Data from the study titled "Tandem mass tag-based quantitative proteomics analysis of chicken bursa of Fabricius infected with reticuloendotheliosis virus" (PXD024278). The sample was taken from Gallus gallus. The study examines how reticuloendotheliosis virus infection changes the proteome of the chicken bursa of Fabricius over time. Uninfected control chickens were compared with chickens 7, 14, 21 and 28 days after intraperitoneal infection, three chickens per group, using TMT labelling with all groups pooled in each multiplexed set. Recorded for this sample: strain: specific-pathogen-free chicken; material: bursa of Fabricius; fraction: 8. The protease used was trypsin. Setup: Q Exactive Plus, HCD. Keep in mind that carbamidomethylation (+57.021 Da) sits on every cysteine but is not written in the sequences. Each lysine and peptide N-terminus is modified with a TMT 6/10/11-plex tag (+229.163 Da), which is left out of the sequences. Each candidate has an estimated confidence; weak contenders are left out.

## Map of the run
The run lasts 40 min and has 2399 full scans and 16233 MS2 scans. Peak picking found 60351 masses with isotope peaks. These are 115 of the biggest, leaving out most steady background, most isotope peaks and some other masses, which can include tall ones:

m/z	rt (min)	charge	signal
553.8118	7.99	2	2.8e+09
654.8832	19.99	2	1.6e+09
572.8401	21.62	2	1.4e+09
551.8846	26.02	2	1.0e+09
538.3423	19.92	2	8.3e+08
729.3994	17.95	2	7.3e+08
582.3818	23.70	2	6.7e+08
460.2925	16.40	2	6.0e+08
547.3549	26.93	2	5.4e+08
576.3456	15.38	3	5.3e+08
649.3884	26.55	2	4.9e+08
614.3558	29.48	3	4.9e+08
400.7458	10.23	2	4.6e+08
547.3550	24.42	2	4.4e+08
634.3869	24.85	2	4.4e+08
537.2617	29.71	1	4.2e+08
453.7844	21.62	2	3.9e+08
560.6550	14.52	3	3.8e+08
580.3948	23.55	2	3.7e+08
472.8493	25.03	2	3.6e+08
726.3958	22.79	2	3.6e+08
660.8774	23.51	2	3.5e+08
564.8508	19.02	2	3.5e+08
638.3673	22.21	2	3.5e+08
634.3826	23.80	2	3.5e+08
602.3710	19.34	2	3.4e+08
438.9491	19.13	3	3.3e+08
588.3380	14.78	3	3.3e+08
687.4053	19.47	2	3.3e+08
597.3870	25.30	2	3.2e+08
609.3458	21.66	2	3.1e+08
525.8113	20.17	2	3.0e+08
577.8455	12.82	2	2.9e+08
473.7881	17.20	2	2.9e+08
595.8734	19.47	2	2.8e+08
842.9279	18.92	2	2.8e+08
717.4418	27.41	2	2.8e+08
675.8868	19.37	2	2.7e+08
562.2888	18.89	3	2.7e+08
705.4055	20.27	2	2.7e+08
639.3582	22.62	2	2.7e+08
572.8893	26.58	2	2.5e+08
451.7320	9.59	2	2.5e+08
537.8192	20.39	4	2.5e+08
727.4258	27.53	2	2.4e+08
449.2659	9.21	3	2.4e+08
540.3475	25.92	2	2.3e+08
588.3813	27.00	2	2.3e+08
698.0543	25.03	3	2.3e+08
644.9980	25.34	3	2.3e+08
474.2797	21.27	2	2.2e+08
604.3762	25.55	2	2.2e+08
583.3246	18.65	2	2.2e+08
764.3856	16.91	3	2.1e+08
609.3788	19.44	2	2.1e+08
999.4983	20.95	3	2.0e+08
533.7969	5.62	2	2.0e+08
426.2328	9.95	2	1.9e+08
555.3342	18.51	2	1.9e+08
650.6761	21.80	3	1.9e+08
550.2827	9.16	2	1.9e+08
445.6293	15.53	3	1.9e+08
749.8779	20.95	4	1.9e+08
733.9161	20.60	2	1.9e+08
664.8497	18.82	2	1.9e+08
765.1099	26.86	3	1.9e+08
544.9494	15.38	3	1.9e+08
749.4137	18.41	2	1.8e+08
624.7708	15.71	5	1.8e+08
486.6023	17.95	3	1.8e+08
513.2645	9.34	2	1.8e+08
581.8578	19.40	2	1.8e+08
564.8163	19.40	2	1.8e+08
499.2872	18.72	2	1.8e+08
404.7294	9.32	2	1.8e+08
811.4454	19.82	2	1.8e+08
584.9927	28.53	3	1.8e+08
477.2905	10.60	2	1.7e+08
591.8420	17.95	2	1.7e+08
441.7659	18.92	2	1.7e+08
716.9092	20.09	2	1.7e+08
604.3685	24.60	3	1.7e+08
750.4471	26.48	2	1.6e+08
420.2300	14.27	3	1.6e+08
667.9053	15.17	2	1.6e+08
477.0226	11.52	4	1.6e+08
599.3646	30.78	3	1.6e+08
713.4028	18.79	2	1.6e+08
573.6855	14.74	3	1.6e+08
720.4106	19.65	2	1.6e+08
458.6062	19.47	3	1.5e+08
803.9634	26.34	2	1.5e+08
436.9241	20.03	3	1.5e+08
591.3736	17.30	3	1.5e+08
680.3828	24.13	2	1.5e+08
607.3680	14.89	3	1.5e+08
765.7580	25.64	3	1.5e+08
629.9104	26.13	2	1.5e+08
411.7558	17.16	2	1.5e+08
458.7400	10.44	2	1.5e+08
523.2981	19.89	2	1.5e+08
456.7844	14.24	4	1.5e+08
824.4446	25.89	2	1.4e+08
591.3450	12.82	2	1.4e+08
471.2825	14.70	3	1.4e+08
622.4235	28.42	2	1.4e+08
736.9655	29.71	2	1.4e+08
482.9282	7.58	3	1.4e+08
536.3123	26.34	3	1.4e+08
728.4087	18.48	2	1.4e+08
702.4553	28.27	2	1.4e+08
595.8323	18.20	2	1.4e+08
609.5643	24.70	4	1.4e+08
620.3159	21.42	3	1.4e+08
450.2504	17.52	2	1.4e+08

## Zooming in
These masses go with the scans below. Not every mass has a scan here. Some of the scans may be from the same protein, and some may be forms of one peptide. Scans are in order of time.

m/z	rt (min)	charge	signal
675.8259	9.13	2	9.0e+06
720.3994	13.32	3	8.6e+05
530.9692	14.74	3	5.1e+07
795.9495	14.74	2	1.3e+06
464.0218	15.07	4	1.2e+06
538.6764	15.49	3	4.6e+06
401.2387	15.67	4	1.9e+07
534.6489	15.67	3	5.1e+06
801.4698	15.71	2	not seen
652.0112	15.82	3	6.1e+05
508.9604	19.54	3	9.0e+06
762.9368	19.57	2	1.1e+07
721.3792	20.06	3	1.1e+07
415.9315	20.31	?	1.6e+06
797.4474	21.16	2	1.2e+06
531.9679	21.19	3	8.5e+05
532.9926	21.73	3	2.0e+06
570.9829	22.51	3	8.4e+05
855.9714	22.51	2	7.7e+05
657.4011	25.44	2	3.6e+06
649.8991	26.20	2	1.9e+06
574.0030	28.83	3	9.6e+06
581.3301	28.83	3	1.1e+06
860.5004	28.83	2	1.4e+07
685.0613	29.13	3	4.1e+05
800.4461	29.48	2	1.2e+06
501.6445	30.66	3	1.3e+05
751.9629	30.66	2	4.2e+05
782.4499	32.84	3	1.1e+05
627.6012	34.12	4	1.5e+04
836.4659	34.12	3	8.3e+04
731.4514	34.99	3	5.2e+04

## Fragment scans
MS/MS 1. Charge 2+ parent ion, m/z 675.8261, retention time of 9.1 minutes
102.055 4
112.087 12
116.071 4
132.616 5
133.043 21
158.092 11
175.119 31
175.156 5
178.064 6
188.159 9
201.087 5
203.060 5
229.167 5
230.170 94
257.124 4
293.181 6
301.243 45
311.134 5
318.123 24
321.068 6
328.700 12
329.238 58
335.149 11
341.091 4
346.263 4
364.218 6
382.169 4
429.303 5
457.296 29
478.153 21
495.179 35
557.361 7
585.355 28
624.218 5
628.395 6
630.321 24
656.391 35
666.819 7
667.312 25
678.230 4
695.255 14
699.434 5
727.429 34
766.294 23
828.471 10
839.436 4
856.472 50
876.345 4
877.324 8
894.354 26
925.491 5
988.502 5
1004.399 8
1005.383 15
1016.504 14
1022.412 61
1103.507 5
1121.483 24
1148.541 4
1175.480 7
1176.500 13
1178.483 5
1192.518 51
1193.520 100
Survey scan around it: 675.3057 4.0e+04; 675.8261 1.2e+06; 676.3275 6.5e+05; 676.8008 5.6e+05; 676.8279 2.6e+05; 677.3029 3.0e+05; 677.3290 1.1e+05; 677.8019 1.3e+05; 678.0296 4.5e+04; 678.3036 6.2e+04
Matched peaks: 175.119 -> y1 +R | 335.149 -> y2 +C | 495.179 -> y3 +C | 624.218 -> y4 +E | 695.255 -> y5 +A | 766.294 -> y6 +A | 894.354 -> y7 +Q | 1022.412 -> y8 +Q | 329.238 -> b1 +V | 457.296 -> b2 +Q | 585.355 -> b3 +Q | 656.391 -> b4 +A | 727.429 -> b5 +A | 856.472 -> b6 +E | 1016.504 -> b7 +C | 158.092 -> y1-17 | 318.123 -> y2-17 | 478.153 -> y3-17 | 678.230 -> y5-17 | 876.345 -> y7-18 | 877.324 -> y7-17 | 1004.399 -> y8-18 | 1005.383 -> y8-17 | 301.243 -> a1 | 429.303 -> a2 | 557.361 -> a3 | 628.395 -> a4 | 699.434 -> a5 | 828.471 -> a6 | 988.502 -> a7 | 666.819 -> parent-18^2 | 667.312 -> parent-17^2 | 201.087 -> int. AE | 257.124 -> int. QQ | 321.068 -> int. CC | 102.055 -> imm. E | 112.087 -> imm. R-17 | 133.043 -> imm. C(cam) | 230.170 -> tag ion
Top candidate: VQQAAECCR [99%]

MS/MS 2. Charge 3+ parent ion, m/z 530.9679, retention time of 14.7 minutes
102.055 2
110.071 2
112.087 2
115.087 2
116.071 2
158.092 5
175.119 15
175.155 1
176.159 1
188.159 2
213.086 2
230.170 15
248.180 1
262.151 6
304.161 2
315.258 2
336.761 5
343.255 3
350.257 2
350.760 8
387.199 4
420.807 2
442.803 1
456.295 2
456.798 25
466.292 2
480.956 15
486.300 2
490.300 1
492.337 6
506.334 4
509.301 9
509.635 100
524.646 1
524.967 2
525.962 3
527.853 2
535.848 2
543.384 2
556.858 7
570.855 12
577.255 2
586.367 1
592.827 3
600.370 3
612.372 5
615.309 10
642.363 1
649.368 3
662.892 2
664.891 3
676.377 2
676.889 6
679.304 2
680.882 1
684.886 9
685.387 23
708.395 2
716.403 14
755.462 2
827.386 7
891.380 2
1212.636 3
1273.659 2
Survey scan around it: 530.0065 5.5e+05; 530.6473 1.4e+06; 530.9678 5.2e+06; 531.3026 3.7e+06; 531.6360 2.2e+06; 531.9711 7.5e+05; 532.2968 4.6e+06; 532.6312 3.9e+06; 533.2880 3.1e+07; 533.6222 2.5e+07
Matched peaks: 175.119 -> y1 +R | 304.161 -> y2 +E | 679.304 -> y5 +VEM[Oxidation] | 891.380 -> y7 +PD | 343.255 -> b1 +L | 350.760 -> b2^2 +K | 456.798 -> b4^2 +PD | 506.334 -> b5^2 +V | 570.855 -> b6^2 +E | 158.092 -> y1-17 | 387.199 -> y3-64 | 615.309 -> y5-64 | 827.386 -> y7-64 | 315.258 -> a1 | 509.635 -> parent-64^3 | 524.967 -> parent-18^3 | 102.055 -> imm. E | 112.087 -> imm. R-17 | 230.170 -> tag ion
Top candidate: LKPDVEM[Oxidation]ER [99%]

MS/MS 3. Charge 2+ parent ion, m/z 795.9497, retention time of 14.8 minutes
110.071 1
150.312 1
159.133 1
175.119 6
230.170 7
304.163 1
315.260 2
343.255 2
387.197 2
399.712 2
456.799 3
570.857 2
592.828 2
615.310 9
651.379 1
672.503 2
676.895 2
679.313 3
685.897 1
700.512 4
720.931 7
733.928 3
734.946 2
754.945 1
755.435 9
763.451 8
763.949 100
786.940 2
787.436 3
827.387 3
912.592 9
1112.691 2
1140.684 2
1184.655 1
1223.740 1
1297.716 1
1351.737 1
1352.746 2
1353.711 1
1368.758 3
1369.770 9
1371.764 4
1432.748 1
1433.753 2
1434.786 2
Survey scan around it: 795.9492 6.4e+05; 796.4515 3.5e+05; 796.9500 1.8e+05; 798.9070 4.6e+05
Same neutral mass as scan 2, at another charge and at about the same time. Recurring here: that scan's b1, b4^2, b6^2, y1, y2 and y5.
Matched peaks: 175.119 -> y1 +R | 304.163 -> y2 +E | 679.313 -> y5 +VEM[Oxidation] | 343.255 -> b1 +L | 700.512 -> b2 +K | 912.592 -> b4 +PD | 456.799 -> b4^2 | 1140.684 -> b6 +VE | 570.857 -> b6^2 | 387.197 -> y3-64 | 615.310 -> y5-64 | 827.387 -> y7-64 | 1184.655 -> y8-64 | 1223.740 -> b7-64 | 315.260 -> a1 | 763.949 -> parent-64^2 | 786.940 -> parent-18^2 | 787.436 -> parent-17^2 | 230.170 -> tag ion
Top candidate: LKPDVEM[Oxidation]ER [99%]

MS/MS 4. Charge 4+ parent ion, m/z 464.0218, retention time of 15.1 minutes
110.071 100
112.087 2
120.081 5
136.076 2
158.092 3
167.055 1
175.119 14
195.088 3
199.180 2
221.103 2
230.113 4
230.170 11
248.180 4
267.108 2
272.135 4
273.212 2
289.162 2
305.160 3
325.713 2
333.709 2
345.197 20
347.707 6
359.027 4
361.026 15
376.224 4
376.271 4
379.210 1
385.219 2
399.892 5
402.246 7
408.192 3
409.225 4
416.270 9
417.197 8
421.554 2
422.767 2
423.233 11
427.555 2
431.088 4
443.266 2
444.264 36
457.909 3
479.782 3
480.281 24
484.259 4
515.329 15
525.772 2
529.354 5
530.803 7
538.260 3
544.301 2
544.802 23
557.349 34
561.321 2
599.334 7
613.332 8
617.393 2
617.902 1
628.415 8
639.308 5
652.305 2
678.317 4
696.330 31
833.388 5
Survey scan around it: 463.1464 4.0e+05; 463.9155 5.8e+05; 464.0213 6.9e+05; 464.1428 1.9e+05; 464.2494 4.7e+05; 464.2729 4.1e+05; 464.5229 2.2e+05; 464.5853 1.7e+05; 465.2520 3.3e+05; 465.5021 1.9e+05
Matched peaks: 175.119 -> y1 +R | 289.162 -> y2 +N | 402.246 -> y3 +L | 515.329 -> y4 +L | 628.415 -> y5 +L | 422.767 -> b3^2 +KQE | 480.281 -> b4^2 +D | 544.802 -> b5^2 +E | 613.332 -> b6^2 +H | 409.225 -> b6^3 | 158.092 -> y1-17 | 272.135 -> y2-17 | 385.219 -> y3-17 | 267.108 -> int. EH | 110.071 -> imm. H | 112.087 -> imm. R-17 | 230.170 -> tag ion
Top candidate: KQEDEHLLLNR [99%]

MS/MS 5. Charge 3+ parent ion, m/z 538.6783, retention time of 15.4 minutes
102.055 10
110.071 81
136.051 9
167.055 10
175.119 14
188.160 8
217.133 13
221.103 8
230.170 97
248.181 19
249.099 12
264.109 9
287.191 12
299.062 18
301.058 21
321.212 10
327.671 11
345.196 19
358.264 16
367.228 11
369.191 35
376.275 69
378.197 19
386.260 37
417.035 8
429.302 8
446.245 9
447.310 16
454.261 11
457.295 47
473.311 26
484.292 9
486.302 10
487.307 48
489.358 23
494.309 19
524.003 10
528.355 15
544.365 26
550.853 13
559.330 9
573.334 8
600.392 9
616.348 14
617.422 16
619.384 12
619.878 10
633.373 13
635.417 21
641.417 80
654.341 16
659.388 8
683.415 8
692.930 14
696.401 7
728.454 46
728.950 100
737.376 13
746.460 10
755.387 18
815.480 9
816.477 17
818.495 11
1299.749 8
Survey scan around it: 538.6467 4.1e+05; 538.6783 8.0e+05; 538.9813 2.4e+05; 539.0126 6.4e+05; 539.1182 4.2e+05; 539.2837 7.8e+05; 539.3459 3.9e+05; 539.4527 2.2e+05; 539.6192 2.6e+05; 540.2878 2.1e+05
Matched peaks: 376.275 -> y1 +K | 447.310 -> y2 +A | 544.365 -> y3 +P | 641.417 -> y4 +P | 321.212 -> y4^2 | 528.355 -> y6^2 +GK | 635.417 -> y8^2 +TL | 345.196 -> b1 +D | 446.245 -> b2 +T | 559.330 -> b3 +L | 616.348 -> b4 +G | 487.307 -> b5^2 +K | 619.878 -> b8^2 +PPA | 358.264 -> y1-18 | 429.302 -> y2-18 | 230.170 -> tag ion
Top candidate: DTLGKPPAK [99%]

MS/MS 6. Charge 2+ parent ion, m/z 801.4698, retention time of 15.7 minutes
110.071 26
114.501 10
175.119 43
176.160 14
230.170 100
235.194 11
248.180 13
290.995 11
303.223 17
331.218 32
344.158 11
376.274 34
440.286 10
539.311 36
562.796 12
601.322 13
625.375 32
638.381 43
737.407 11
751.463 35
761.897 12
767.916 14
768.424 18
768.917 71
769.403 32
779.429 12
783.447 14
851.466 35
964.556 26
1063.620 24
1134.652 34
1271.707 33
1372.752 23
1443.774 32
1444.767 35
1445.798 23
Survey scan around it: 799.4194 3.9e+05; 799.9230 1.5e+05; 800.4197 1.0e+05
Matched peaks: 175.119 -> y1 +R | 625.375 -> y5 | 851.466 -> y7 +PE | 964.556 -> y8 +L | 1063.620 -> y9 +V | 1134.652 -> y10 +A | 1271.707 -> y11 +H | 331.218 -> b1 +T | 539.311 -> b3 +HA | 638.381 -> b4 +V | 751.463 -> b5 +L | 601.322 -> b9^2 | 303.223 -> a1 | 440.286 -> a2 | 110.071 -> imm. H | 230.170 -> tag ion
Top candidate: THAVLPEHSLLR [99%]

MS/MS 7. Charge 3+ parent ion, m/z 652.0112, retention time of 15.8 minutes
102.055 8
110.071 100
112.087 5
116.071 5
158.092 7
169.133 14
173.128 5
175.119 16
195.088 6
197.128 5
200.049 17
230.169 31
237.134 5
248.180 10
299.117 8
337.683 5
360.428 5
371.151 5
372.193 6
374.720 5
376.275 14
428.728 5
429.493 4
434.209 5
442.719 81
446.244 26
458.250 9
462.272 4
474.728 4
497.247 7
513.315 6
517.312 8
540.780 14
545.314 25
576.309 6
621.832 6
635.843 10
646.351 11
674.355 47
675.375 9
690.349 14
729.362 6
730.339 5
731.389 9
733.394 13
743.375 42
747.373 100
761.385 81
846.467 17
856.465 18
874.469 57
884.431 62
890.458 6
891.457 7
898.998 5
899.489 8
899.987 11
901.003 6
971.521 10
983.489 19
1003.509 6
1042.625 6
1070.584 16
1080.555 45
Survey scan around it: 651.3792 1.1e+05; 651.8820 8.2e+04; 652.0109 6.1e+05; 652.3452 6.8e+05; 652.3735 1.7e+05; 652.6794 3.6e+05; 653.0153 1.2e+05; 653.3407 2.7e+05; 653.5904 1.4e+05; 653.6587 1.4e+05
Matched peaks: 175.119 -> y1 +R | 462.272 -> y4 +SLS | 576.309 -> y5 +N | 690.349 -> y6 +N | 747.373 -> y7 +G | 884.431 -> y8 +H | 442.719 -> y8^2 | 983.489 -> y9 +V | 1080.555 -> y10 +P | 540.780 -> y10^2 | 446.244 -> b2 +SE | 545.314 -> b3 +V | 674.355 -> b4 +E | 761.385 -> b5 +S | 874.469 -> b6 +L | 971.521 -> b7 +P | 1070.584 -> b8 +V | 890.458 -> b15^2 | 158.092 -> y1-17 | 729.362 -> y7-18 | 730.339 -> y7-17 | 434.209 -> y8-17^2 | 743.375 -> b5-18 | 856.465 -> b6-18 | 517.312 -> a3 | 733.394 -> a5 | 169.133 -> int. PV-28 | 195.088 -> int. HG | 197.128 -> int. PV | 237.134 -> int. VH | 102.055 -> imm. E | 110.071 -> imm. H | 112.087 -> imm. R-17 | 230.169 -> tag ion
Top candidate: SEVESLPVHGNNSLSR [99%]

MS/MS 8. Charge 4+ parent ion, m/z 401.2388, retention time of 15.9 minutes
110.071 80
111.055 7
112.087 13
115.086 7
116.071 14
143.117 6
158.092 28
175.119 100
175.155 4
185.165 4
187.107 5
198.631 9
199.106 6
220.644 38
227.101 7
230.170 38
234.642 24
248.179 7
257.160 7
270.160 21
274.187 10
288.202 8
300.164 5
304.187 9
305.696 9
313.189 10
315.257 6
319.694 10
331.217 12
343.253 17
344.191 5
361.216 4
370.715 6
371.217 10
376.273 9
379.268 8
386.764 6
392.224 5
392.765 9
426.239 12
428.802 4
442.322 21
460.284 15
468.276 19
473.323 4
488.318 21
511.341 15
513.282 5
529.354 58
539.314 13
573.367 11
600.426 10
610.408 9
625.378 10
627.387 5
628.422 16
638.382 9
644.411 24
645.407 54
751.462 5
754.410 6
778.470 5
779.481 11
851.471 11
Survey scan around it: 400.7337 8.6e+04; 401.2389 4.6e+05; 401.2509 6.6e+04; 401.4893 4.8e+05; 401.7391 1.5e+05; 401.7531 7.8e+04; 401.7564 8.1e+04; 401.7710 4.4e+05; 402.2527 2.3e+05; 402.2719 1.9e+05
Same neutral mass as scan 6, in a different charge state and at about the same time. The peaks in common include scan 6's b1, b3, b4, b5, y1, y5 and y7.
Matched peaks: 175.119 -> y1 +R | 288.202 -> y2 +L | 488.318 -> y4 +SL | 625.378 -> y5 +H | 313.189 -> y5^2 | 851.471 -> y7 +PE | 426.239 -> y7^2 | 331.217 -> b1 +T | 468.276 -> b2 +H | 234.642 -> b2^2 | 539.314 -> b3 +A | 270.160 -> b3^2 | 638.382 -> b4 +V | 319.694 -> b4^2 | 751.462 -> b5 +L | 158.092 -> y1-17 | 304.187 -> y5-18^2 | 199.106 -> int. PE-28 | 227.101 -> int. PE | 110.071 -> imm. H | 112.087 -> imm. R-17 | 230.170 -> tag ion
Top candidate: THAVLPEHSLLR [99%]

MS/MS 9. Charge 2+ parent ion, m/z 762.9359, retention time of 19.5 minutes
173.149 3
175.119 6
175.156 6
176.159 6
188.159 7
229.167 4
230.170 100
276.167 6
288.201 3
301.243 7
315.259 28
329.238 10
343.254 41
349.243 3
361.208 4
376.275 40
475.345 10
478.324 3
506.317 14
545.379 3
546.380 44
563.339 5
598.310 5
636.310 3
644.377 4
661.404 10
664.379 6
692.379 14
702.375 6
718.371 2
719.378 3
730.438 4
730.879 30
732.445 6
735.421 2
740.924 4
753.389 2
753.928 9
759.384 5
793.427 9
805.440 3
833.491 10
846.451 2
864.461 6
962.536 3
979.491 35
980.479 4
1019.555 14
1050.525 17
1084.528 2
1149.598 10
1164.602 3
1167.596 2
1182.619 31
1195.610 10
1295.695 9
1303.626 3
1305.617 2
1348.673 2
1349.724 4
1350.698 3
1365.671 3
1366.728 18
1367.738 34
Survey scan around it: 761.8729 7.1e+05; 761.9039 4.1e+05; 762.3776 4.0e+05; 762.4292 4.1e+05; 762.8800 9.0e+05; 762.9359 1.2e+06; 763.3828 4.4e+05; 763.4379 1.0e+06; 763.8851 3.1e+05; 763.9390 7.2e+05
Matched peaks: 376.275 -> y1 +K | 475.345 -> y2 +V | 546.380 -> y3 +A | 661.404 -> y4 +D | 732.445 -> y5 +A | 833.491 -> y6 +T | 962.536 -> y7 +E | 1019.555 -> y8 +G | 1182.619 -> y9 +Y | 343.254 -> b1 +I | 506.317 -> b2 +Y | 563.339 -> b3 +G | 692.379 -> b4 +E | 793.427 -> b5 +T | 864.461 -> b6 +A | 979.491 -> b7 +D | 1050.525 -> b8 +A | 1149.598 -> b9 +V | 644.377 -> y4-17 | 1164.602 -> y9-18 | 846.451 -> b6-18 | 315.259 -> a1 | 478.324 -> a2 | 753.928 -> parent-18^2 | 230.170 -> tag ion
Top candidate: IYGETADAVK [99%]

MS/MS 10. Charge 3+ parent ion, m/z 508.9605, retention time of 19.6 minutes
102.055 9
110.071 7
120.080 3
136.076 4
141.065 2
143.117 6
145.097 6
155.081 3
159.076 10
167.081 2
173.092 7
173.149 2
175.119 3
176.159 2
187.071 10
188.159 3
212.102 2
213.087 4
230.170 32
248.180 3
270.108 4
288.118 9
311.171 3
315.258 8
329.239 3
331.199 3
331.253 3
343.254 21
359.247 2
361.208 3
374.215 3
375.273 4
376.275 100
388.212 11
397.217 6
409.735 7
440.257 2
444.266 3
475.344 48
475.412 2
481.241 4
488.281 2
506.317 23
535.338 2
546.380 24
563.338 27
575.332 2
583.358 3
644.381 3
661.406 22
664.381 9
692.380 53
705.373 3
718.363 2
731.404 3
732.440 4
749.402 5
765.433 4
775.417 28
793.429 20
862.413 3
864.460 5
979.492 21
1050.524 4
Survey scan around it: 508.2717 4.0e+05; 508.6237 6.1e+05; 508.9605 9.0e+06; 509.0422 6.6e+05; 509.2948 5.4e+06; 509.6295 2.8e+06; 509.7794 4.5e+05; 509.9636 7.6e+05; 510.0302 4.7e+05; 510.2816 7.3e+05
Same neutral mass as scan 9, in a different charge state and at about the same time. Recurring here: scan 9's b6, b7, b8, y1, y2, y3, y4 and y5.
Matched peaks: 376.275 -> y1 +K | 475.344 -> y2 +V | 546.380 -> y3 +A | 661.406 -> y4 +D | 732.440 -> y5 +A | 343.254 -> b1 +I | 506.317 -> b2 +Y | 563.338 -> b3 +G | 692.380 -> b4 +E | 793.429 -> b5 +T | 864.460 -> b6 +A | 979.492 -> b7 +D | 1050.524 -> b8 +A | 359.247 -> y1-17 | 644.381 -> y4-17 | 775.417 -> b5-18 | 315.258 -> a1 | 535.338 -> a3 | 664.381 -> a4 | 765.433 -> a5 | 145.097 -> int. TA-28 | 155.081 -> int. TA-18 | 159.076 -> int. GE-28 | 173.092 -> int. TA | 187.071 -> int. GE | 270.108 -> int. GET-18 | 288.118 -> int. GET | 102.055 -> imm. E | 136.076 -> imm. Y | 230.170 -> tag ion
Top candidate: IYGETADAVK [99%]

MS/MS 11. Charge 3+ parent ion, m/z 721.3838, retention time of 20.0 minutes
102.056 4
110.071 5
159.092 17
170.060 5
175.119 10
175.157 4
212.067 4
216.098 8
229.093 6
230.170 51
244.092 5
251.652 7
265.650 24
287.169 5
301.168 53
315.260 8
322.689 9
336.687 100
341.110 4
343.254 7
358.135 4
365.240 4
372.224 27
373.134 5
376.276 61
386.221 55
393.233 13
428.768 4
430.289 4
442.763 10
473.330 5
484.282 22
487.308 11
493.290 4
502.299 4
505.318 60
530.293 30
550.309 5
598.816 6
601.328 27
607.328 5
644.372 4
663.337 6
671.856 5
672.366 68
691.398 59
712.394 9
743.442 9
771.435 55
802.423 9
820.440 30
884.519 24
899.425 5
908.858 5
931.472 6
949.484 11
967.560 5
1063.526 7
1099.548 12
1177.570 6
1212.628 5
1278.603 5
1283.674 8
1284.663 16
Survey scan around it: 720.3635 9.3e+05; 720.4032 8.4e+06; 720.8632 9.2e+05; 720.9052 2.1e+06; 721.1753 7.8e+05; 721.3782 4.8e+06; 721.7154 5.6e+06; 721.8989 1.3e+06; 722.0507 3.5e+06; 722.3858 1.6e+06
Matched peaks: 376.276 -> y1 +K | 505.318 -> y2 +E | 691.398 -> y3 +W | 820.440 -> y4 +E | 949.484 -> y5 +E | 1063.526 -> y6 +N | 1177.570 -> y7 +N | 393.233 -> b1 +Y | 530.293 -> b2 +H | 265.650 -> b2^2 | 601.328 -> b3 +A | 301.168 -> b3^2 | 672.366 -> b4 +A | 336.687 -> b4^2 | 771.435 -> b5 +V | 386.221 -> b5^2 | 884.519 -> b6 +L | 442.763 -> b6^2 | 493.290 -> b7^2 +T | 550.309 -> b8^2 +N | 607.328 -> b9^2 +N | 671.856 -> b10^2 +E | 487.308 -> y2-18 | 802.423 -> y4-18 | 931.472 -> y5-18 | 967.560 -> b7-18 | 484.282 -> b7-18^2 | 598.816 -> b9-17^2 | 663.337 -> b10-17^2 | 365.240 -> a1 | 502.299 -> a2 | 644.372 -> a4 | 743.442 -> a5 | 216.098 -> int. TN | 229.093 -> int. NN | 244.092 -> int. NE | 358.135 -> int. NNE | 373.134 -> int. NEE | 102.056 -> imm. E | 110.071 -> imm. H | 159.092 -> imm. W | 230.170 -> tag ion
Top candidate: YHAAVLTNNEEWEK [99%]

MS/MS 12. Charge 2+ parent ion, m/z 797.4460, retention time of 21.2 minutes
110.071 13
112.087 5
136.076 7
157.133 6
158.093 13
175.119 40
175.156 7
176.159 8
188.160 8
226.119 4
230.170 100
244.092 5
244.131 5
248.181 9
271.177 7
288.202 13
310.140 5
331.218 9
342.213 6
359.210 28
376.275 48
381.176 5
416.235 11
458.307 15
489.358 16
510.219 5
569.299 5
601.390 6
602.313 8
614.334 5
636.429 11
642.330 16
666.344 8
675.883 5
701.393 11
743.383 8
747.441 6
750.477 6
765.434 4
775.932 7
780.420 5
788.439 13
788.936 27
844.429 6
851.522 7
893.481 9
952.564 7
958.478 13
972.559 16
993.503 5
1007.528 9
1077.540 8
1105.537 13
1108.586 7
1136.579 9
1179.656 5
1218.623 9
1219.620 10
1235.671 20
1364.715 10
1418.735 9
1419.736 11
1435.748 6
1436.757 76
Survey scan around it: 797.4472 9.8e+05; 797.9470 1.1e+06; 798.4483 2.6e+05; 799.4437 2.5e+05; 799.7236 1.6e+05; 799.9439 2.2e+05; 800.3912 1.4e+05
Matched peaks: 376.275 -> y1 +K | 489.358 -> y2 +I | 636.429 -> y3 +F | 750.477 -> y4 +N | 851.522 -> y5 +T | 952.564 -> y6 +T | 1235.671 -> y9 +GPE | 359.210 -> b1 +E | 416.235 -> b2 +G | 642.330 -> b4 +PE | 743.383 -> b5 +T | 844.429 -> b6 +T | 958.478 -> b7 +N | 1105.537 -> b8 +F | 1218.623 -> b9 +I | 331.218 -> a1 | 614.334 -> a4 | 1077.540 -> a8 | 788.439 -> parent-18^2 | 788.936 -> parent-17^2 | 230.170 -> tag ion | 1219.620 -> b9 iso1
Top candidate: EGPETTNFIK [99%]

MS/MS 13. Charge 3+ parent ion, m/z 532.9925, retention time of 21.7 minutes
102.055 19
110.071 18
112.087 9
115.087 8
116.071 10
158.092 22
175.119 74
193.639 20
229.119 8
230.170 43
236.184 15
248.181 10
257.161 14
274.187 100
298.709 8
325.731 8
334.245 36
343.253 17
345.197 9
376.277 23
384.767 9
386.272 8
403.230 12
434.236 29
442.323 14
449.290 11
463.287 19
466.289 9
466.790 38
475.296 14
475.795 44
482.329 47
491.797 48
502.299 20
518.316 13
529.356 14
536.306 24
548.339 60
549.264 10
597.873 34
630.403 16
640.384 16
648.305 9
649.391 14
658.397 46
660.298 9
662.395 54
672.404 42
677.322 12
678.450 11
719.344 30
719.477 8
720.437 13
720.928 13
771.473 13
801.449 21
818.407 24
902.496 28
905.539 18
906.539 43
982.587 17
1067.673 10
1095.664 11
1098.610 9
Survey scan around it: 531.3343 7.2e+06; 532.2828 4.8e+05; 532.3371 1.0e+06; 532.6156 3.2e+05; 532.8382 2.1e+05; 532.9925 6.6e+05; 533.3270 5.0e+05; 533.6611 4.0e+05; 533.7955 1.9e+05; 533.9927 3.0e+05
Matched peaks: 175.119 -> y1 +R | 274.187 -> y2 +V | 403.230 -> y3 +E | 502.299 -> y4 +V | 672.404 -> y6 +GI | 801.449 -> y7 +E | 902.496 -> y8 +T | 1098.610 -> y10 +PV | 386.272 -> b1 +R | 193.639 -> b1^2 | 298.709 -> b3^2 +LP | 463.287 -> b6^2 +VTE | 982.587 -> b7 +G | 491.797 -> b7^2 | 1095.664 -> b8 +I | 548.339 -> b8^2 | 597.873 -> b9^2 +V | 662.395 -> b10^2 +E | 158.092 -> y1-17 | 257.161 -> y2-17 | 482.329 -> b2-17 | 678.450 -> b4-17 | 1067.673 -> a8 | 229.119 -> int. VE | 102.055 -> imm. E | 112.087 -> imm. R-17 | 230.170 -> tag ion
Top candidate: RLPVTEGIVEVR [99%]

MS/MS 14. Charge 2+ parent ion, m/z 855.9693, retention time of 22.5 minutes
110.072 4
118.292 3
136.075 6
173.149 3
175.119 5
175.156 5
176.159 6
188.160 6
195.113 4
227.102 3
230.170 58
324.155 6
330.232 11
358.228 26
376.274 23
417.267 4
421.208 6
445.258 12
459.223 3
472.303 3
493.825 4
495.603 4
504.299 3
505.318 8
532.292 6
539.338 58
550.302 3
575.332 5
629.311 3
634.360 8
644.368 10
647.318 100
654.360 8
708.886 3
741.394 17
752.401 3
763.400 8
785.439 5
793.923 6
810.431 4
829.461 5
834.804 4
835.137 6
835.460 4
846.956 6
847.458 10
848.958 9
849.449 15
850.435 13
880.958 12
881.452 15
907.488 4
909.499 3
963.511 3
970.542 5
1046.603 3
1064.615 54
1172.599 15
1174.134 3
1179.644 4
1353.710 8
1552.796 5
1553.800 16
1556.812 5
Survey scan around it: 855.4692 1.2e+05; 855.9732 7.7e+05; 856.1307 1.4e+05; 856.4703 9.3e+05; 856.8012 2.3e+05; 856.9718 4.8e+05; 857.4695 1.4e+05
Matched peaks: 376.274 -> y1 +K | 539.338 -> y2 +Y | 654.360 -> y3 +D | 741.394 -> y4 +S | 1064.615 -> y7 +PLL | 1179.644 -> y8 +D | 1353.710 -> y10 +SS | 358.228 -> b1 +Q | 445.258 -> b2 +S | 532.292 -> b3 +S | 647.318 -> b4 +D | 970.542 -> b7 +PLL | 1172.599 -> b9 +SD | 1046.603 -> y7-18 | 629.311 -> b4-18 | 330.232 -> a1 | 417.267 -> a2 | 504.299 -> a3 | 846.956 -> parent-18^2 | 847.458 -> parent-17^2 | 136.075 -> imm. Y | 230.170 -> tag ion
Top candidate: QSSDPLLSDYK [99%]

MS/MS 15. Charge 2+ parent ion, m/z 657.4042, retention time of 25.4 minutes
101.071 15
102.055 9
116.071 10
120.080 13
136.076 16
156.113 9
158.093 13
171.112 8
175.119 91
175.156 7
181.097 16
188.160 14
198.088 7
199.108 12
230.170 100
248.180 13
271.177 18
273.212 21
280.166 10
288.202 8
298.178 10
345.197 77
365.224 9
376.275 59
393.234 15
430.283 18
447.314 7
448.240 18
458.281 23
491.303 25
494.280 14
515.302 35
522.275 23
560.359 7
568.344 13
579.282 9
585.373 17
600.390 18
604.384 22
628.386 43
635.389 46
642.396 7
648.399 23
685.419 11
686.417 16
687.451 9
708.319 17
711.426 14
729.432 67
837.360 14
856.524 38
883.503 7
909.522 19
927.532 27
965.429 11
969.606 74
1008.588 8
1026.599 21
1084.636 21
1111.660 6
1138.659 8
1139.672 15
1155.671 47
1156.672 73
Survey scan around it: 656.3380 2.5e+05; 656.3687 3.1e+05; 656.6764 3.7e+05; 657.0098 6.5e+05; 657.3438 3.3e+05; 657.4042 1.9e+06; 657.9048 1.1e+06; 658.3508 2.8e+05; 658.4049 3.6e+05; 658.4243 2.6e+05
Matched peaks: 175.119 -> y1 +R | 288.202 -> y2 +I | 585.373 -> y5 +PTV | 686.417 -> y6 +T | 856.524 -> y8 +GI | 969.606 -> y9 +L | 345.197 -> b1 +D | 458.281 -> b2 +L | 515.302 -> b3 +G | 628.386 -> b4 +I | 729.432 -> b5 +T | 927.532 -> b7 +PT | 1026.599 -> b8 +V | 158.093 -> y1-17 | 271.177 -> y2-17 | 568.344 -> y5-17 | 711.426 -> b5-18 | 909.522 -> b7-18 | 1008.588 -> b8-18 | 430.283 -> a2 | 600.390 -> a4 | 648.399 -> parent-18^2 | 171.112 -> int. LG | 181.097 -> int. TP-18 | 199.108 -> int. TP | 280.166 -> int. PTV-18 | 298.178 -> int. PTV | 230.170 -> tag ion
Top candidate: DLGITPTVIR [99%]

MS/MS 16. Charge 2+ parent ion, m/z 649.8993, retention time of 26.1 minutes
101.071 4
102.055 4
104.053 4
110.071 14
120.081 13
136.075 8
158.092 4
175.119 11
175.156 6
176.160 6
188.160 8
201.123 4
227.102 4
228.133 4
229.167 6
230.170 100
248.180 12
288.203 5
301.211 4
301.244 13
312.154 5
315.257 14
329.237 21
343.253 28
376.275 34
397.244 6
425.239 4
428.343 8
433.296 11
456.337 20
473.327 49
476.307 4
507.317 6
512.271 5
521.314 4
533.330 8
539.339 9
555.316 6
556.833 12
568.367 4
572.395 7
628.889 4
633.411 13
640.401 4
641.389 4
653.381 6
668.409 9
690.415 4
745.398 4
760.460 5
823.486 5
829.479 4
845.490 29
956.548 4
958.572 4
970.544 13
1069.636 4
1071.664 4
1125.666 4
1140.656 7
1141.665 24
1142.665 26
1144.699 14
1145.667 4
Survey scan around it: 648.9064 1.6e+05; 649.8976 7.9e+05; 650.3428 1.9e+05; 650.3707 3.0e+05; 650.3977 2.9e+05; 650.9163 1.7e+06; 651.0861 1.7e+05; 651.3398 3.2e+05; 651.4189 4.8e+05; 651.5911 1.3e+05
Matched peaks: 539.339 -> y2 +KY | 653.381 -> y3 +N | 823.486 -> y5 +GI | 970.544 -> y6 +F | 329.237 -> b1 +V | 476.307 -> b2 +F | 533.330 -> b3 +G | 760.460 -> b5 +IN | 301.244 -> a1 | 641.389 -> parent-17^2 | 120.081 -> imm. F | 136.075 -> imm. Y | 230.170 -> tag ion
Top candidate: VFGINKY [95%]

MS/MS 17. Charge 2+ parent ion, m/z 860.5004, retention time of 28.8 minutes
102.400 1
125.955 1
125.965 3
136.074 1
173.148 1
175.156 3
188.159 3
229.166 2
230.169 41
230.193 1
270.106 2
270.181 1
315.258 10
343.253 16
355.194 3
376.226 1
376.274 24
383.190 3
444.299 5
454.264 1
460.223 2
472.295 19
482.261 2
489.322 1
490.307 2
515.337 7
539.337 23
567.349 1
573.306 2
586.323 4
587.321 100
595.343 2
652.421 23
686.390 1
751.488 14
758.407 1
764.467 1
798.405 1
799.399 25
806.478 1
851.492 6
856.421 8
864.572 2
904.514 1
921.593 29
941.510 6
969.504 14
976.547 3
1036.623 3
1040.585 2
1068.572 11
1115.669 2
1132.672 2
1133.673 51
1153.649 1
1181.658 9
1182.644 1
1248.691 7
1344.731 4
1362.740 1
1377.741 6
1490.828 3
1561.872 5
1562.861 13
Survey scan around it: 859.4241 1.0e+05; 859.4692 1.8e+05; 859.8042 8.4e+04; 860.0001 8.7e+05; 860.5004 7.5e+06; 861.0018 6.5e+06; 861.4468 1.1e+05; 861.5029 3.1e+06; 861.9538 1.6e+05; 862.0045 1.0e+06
Matched peaks: 376.274 -> y1 +K | 539.337 -> y2 +Y | 652.421 -> y3 +L | 751.488 -> y4 +V | 864.572 -> y5 +I | 921.593 -> y6 +G | 1036.623 -> y7 +D | 1133.673 -> y8 +P | 1248.691 -> y9 +D | 1377.741 -> y10 +E | 343.253 -> b1 +L | 472.295 -> b2 +E | 587.321 -> b3 +D | 799.399 -> b5 +PD | 856.421 -> b6 +G | 969.504 -> b7 +I | 1068.572 -> b8 +V | 1181.658 -> b9 +L | 1344.731 -> b10 +Y | 1115.669 -> y8-18 | 315.258 -> a1 | 444.299 -> a2 | 941.510 -> a7 | 1040.585 -> a8 | 851.492 -> parent-18^2 | 270.106 -> int. PDG | 270.181 -> int. GIV | 383.190 -> int. PDGI | 482.261 -> int. PDGIV | 595.343 -> int. PDGIVL | 136.074 -> imm. Y | 230.169 -> tag ion
Top candidate: LEDPDGIVLYK [99%]

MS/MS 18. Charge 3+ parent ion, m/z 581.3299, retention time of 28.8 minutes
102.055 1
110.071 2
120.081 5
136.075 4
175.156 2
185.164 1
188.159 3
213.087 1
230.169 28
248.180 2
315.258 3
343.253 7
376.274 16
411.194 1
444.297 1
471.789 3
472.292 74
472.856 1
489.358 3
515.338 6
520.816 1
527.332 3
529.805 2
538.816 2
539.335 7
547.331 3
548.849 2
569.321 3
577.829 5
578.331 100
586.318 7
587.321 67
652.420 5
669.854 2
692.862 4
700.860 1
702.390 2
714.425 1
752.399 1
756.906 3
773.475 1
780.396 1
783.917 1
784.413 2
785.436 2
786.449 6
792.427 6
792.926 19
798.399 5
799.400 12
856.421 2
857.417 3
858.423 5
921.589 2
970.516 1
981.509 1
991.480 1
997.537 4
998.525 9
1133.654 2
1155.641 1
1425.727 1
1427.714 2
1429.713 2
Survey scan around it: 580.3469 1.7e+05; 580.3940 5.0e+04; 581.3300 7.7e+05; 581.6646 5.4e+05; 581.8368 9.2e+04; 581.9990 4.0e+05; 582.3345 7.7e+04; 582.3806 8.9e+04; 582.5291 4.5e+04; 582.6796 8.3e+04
Against scan 17, the neutral mass is about 21.98 Da heavier. The peaks in common include scan 17's b1, b2, b3, y1, y2, y3 and y6. Shifted by that mass: scan 17's b7 to 991.480, y8 to 1155.641.
Matched peaks: 376.274 -> y1 +K | 539.335 -> y2 +Y | 652.420 -> y3 +L | 921.589 -> y6 +GIV | 529.805 -> y7^2 +D[Cation:Na] | 1155.641 -> y8 +P | 578.331 -> y8^2 | 343.253 -> b1 +L | 472.292 -> b2 +E | 587.321 -> b3 +D | 991.480 -> b7 | 315.258 -> a1 | 444.297 -> a2 | 213.087 -> int. DP | 102.055 -> imm. E | 136.075 -> imm. Y | 230.169 -> tag ion
Top candidate: LEDPDGIVLYK, carrying a sodium ion in place of a proton (+21.982 Da) at an undetermined site [90%]

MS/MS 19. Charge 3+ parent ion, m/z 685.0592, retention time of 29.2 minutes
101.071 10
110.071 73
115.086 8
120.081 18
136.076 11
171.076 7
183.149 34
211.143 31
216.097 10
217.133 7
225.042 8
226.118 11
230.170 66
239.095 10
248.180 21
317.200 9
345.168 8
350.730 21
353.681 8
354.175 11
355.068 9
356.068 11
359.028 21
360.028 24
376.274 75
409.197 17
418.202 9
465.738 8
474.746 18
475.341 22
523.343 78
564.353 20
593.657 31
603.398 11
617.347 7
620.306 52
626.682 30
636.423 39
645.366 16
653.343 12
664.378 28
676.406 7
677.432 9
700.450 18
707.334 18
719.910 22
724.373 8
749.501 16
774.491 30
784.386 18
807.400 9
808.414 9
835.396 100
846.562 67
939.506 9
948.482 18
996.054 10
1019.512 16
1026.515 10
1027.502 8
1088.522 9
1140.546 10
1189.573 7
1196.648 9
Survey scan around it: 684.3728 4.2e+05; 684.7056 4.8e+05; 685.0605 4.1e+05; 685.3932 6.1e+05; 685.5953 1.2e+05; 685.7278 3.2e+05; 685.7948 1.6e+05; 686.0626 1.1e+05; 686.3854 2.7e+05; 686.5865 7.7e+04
Matched peaks: 376.274 -> y1 +K | 523.343 -> y2 +F | 636.423 -> y3 +I | 749.501 -> y4 +L | 846.562 -> y5 +P | 317.200 -> b1 +S | 620.306 -> b4 +STD | 707.334 -> b5 +S | 835.396 -> b6 +Q | 948.482 -> b7 +L | 1019.512 -> b8 +A | 1088.522 -> b9-18 | 1189.573 -> b10-18 | 807.400 -> a6 | 101.071 -> imm. Q | 120.081 -> imm. F | 230.170 -> tag ion
Top candidate: SSTDSQLASTPLIFK [99%]

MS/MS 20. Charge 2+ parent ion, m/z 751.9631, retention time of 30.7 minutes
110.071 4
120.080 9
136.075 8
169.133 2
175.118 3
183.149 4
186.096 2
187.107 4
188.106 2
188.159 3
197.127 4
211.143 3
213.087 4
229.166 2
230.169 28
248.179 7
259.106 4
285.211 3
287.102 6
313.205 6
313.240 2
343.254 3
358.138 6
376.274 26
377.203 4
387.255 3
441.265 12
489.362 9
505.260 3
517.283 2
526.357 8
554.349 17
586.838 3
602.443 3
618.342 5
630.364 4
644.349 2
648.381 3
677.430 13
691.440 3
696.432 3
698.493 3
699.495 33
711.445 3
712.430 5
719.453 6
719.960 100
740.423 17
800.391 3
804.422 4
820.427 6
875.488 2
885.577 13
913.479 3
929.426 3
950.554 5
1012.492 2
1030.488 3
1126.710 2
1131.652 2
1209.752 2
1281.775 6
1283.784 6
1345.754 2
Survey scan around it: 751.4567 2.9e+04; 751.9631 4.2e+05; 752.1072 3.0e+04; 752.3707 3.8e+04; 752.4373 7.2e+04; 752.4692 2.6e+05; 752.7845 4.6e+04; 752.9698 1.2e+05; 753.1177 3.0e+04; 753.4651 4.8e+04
Matched peaks: 376.274 -> y1 +K | 489.362 -> y2 +I | 602.443 -> y3 +L | 699.495 -> y4 +P | 885.577 -> y5 +W | 1126.710 -> y7 +QI | 377.203 -> b1 +M[Oxidation] | 505.260 -> b2 +Q | 618.342 -> b3 +I | 804.422 -> b4 +W | 441.265 -> b2-64 | 554.349 -> b3-64 | 740.423 -> b4-64 | 719.960 -> parent-64^2 | 230.169 -> tag ion
Top candidate: M[Oxidation]QIWPLIK [99%]

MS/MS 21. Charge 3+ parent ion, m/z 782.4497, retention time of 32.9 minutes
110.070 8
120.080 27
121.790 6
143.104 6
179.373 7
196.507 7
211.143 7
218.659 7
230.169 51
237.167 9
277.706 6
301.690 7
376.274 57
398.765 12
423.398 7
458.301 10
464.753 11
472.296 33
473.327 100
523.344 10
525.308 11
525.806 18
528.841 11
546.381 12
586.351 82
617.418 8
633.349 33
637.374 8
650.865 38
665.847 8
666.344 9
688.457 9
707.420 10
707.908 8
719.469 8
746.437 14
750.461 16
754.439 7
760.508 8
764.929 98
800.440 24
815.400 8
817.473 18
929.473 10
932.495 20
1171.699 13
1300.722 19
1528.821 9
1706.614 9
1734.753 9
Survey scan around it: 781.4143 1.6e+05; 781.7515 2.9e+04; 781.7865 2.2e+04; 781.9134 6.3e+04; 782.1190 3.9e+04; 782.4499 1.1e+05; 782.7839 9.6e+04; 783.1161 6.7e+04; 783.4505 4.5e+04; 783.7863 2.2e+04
Matched peaks: 376.274 -> y1 +K | 473.327 -> y2 +P | 237.167 -> y2^2 | 633.349 -> y3 +C | 746.437 -> y4 +L | 817.473 -> y5 +A | 932.495 -> y6 +D | 398.765 -> b5^2 | 472.296 -> b6^2 +F | 528.841 -> b7^2 +I | 1171.699 -> b8 +D | 586.351 -> b8^2 | 1300.722 -> b9 +E | 650.865 -> b9^2 | 707.420 -> b10^2 +L | 1528.821 -> b11 +D | 764.929 -> b11^2 | 800.440 -> b12^2 +A | 120.080 -> imm. F | 230.169 -> tag ion
Top candidate: RPSIIFIDELDALCPK [99%]

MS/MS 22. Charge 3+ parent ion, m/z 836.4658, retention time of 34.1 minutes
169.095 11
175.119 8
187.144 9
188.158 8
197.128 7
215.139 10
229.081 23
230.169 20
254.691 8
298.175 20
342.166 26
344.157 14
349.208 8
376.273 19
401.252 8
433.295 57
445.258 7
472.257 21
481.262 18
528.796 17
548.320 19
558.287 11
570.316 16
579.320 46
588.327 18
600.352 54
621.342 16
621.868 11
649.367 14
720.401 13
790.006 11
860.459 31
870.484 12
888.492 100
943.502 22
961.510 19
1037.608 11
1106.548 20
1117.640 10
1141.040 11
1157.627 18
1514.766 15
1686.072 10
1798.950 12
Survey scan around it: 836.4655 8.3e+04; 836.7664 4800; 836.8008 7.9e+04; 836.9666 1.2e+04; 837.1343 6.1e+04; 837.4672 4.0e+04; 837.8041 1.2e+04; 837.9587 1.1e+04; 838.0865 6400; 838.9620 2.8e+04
Matched peaks: 376.273 -> y1 +K | 433.295 -> y2 +G | 548.320 -> y3 +D | 649.367 -> y4 +T | 720.401 -> y5 +A | 888.492 -> y7 +PA | 600.352 -> b3 +EQL | 860.459 -> b5 +PY | 961.510 -> b6 +T | 870.484 -> y7-18 | 943.502 -> b6-18 | 1157.627 -> b8-18 | 169.095 -> int. PA | 187.144 -> int. TL-28 | 197.128 -> int. TL-18 | 215.139 -> int. TL | 230.169 -> tag ion
Top candidate: EQLPYTLTLISMPAATDGK [99%]

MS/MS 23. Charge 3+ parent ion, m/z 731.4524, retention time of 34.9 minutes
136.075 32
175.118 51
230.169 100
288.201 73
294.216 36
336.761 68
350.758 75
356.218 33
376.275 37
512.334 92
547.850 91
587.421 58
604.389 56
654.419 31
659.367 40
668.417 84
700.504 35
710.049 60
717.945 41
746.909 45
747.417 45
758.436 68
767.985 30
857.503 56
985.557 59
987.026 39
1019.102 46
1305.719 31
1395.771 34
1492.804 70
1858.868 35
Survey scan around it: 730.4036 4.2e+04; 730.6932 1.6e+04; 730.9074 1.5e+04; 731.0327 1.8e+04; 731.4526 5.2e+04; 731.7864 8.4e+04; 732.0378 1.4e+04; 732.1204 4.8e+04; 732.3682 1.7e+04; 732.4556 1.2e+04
Matched peaks: 175.118 -> y1 +R | 288.201 -> y2 +L | 659.367 -> y5 +LEE | 758.436 -> y6 +V | 857.503 -> y7 +V | 985.557 -> y8 +Q | 1395.771 -> y12 | 1492.804 -> y13 +P | 746.909 -> y13^2 | 587.421 -> b1 +K | 294.216 -> b1^2 | 700.504 -> b2 +L | 350.758 -> b2^2 | 512.334 -> b5^2 +PPE | 547.850 -> b6^2 +A | 604.389 -> b7^2 +I | 668.417 -> b8^2 +Q | 717.945 -> b9^2 +V | 230.169 -> tag ion | 747.417 -> y13^2 iso1
Top candidate: KLPPEAIQVVLEELR [99%]

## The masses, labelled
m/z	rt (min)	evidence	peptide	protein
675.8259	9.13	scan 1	VQQAAECCR	DH domain-containing protein (A0A8V0WZG3)
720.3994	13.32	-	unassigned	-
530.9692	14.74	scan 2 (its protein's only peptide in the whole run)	LKPDVEM[Oxidation]ER	LBR (rests on one peptide)
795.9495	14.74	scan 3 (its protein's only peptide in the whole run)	LKPDVEM[Oxidation]ER	LBR (rests on one peptide)
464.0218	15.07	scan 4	KQEDEHLLLNR	brca2
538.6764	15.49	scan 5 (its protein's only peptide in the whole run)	DTLGKPPAK	POGLUT1 (rests on one peptide)
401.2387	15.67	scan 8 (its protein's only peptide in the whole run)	THAVLPEHSLLR	MECR (rests on one peptide)
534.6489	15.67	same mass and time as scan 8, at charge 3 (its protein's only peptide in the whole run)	THAVLPEHSLLR	MECR (rests on one peptide)
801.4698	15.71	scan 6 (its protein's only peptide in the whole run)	THAVLPEHSLLR	MECR (rests on one peptide)
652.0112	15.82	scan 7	SEVESLPVHGNNSLSR	brca2
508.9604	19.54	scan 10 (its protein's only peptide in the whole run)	IYGETADAVK	FXR1 (rests on one peptide)
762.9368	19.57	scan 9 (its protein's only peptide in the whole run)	IYGETADAVK	FXR1 (rests on one peptide)
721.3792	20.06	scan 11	YHAAVLTNNEEWEK	NPEPL1
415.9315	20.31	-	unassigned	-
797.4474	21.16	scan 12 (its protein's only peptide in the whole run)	EGPETTNFIK	CDC45 (rests on one peptide)
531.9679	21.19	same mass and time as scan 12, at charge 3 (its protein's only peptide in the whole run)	EGPETTNFIK	CDC45 (rests on one peptide)
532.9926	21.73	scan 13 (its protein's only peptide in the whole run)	RLPVTEGIVEVR	LOXL3 (rests on one peptide)
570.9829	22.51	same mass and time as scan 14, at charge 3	QSSDPLLSDYK	DH domain-containing protein (A0A8V0WZG3)
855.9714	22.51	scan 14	QSSDPLLSDYK	DH domain-containing protein (A0A8V0WZG3)
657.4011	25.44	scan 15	DLGITPTVIR	NPEPL1
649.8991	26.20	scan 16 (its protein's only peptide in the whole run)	VFGINKY	ORMDL2 (rests on one peptide)
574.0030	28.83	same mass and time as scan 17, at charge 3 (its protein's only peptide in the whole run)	LEDPDGIVLYK	TMED7 (rests on one peptide)
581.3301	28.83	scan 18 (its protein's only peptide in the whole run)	LEDPDGIVLYK with a sodium ion in place of a proton (+21.982 Da); the site is not settled	TMED7 (rests on one peptide)
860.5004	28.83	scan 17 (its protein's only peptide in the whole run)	LEDPDGIVLYK	TMED7 (rests on one peptide)
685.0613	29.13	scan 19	SSTDSQLASTPLIFK	brca2
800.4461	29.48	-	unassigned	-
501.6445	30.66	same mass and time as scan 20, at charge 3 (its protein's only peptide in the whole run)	M[Oxidation]QIWPLIK	C3H8ORF80 (rests on one peptide)
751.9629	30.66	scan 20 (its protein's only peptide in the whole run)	M[Oxidation]QIWPLIK	C3H8ORF80 (rests on one peptide)
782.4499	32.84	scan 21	RPSIIFIDELDALCPK	SPATA5
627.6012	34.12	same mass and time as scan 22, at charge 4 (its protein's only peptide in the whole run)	EQLPYTLTLISMPAATDGK	LIMK2 (rests on one peptide)
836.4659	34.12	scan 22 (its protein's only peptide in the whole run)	EQLPYTLTLISMPAATDGK	LIMK2 (rests on one peptide)
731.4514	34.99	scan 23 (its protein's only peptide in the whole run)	KLPPEAIQVVLEELR	RAMP2 (rests on one peptide)

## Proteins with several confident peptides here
- Scans 1 and 14: 2 peptides of DH domain-containing protein (A0A8V0WZG3). These scans cover residues 496-504 and 537-547 of its 658 residues.
- Scans 4, 7 and 19: 3 peptides of Tumor suppressor BRCA2 (brca2, Q8UW79). These scans cover residues 68-82, 1396-1406 and 1633-1648 of its 3397 residues.
- Scans 11 and 15: 2 peptides of Aminopeptidase like 1 (NPEPL1, F1NSZ4). These scans cover residues 207-216 and 382-395 of its 523 residues.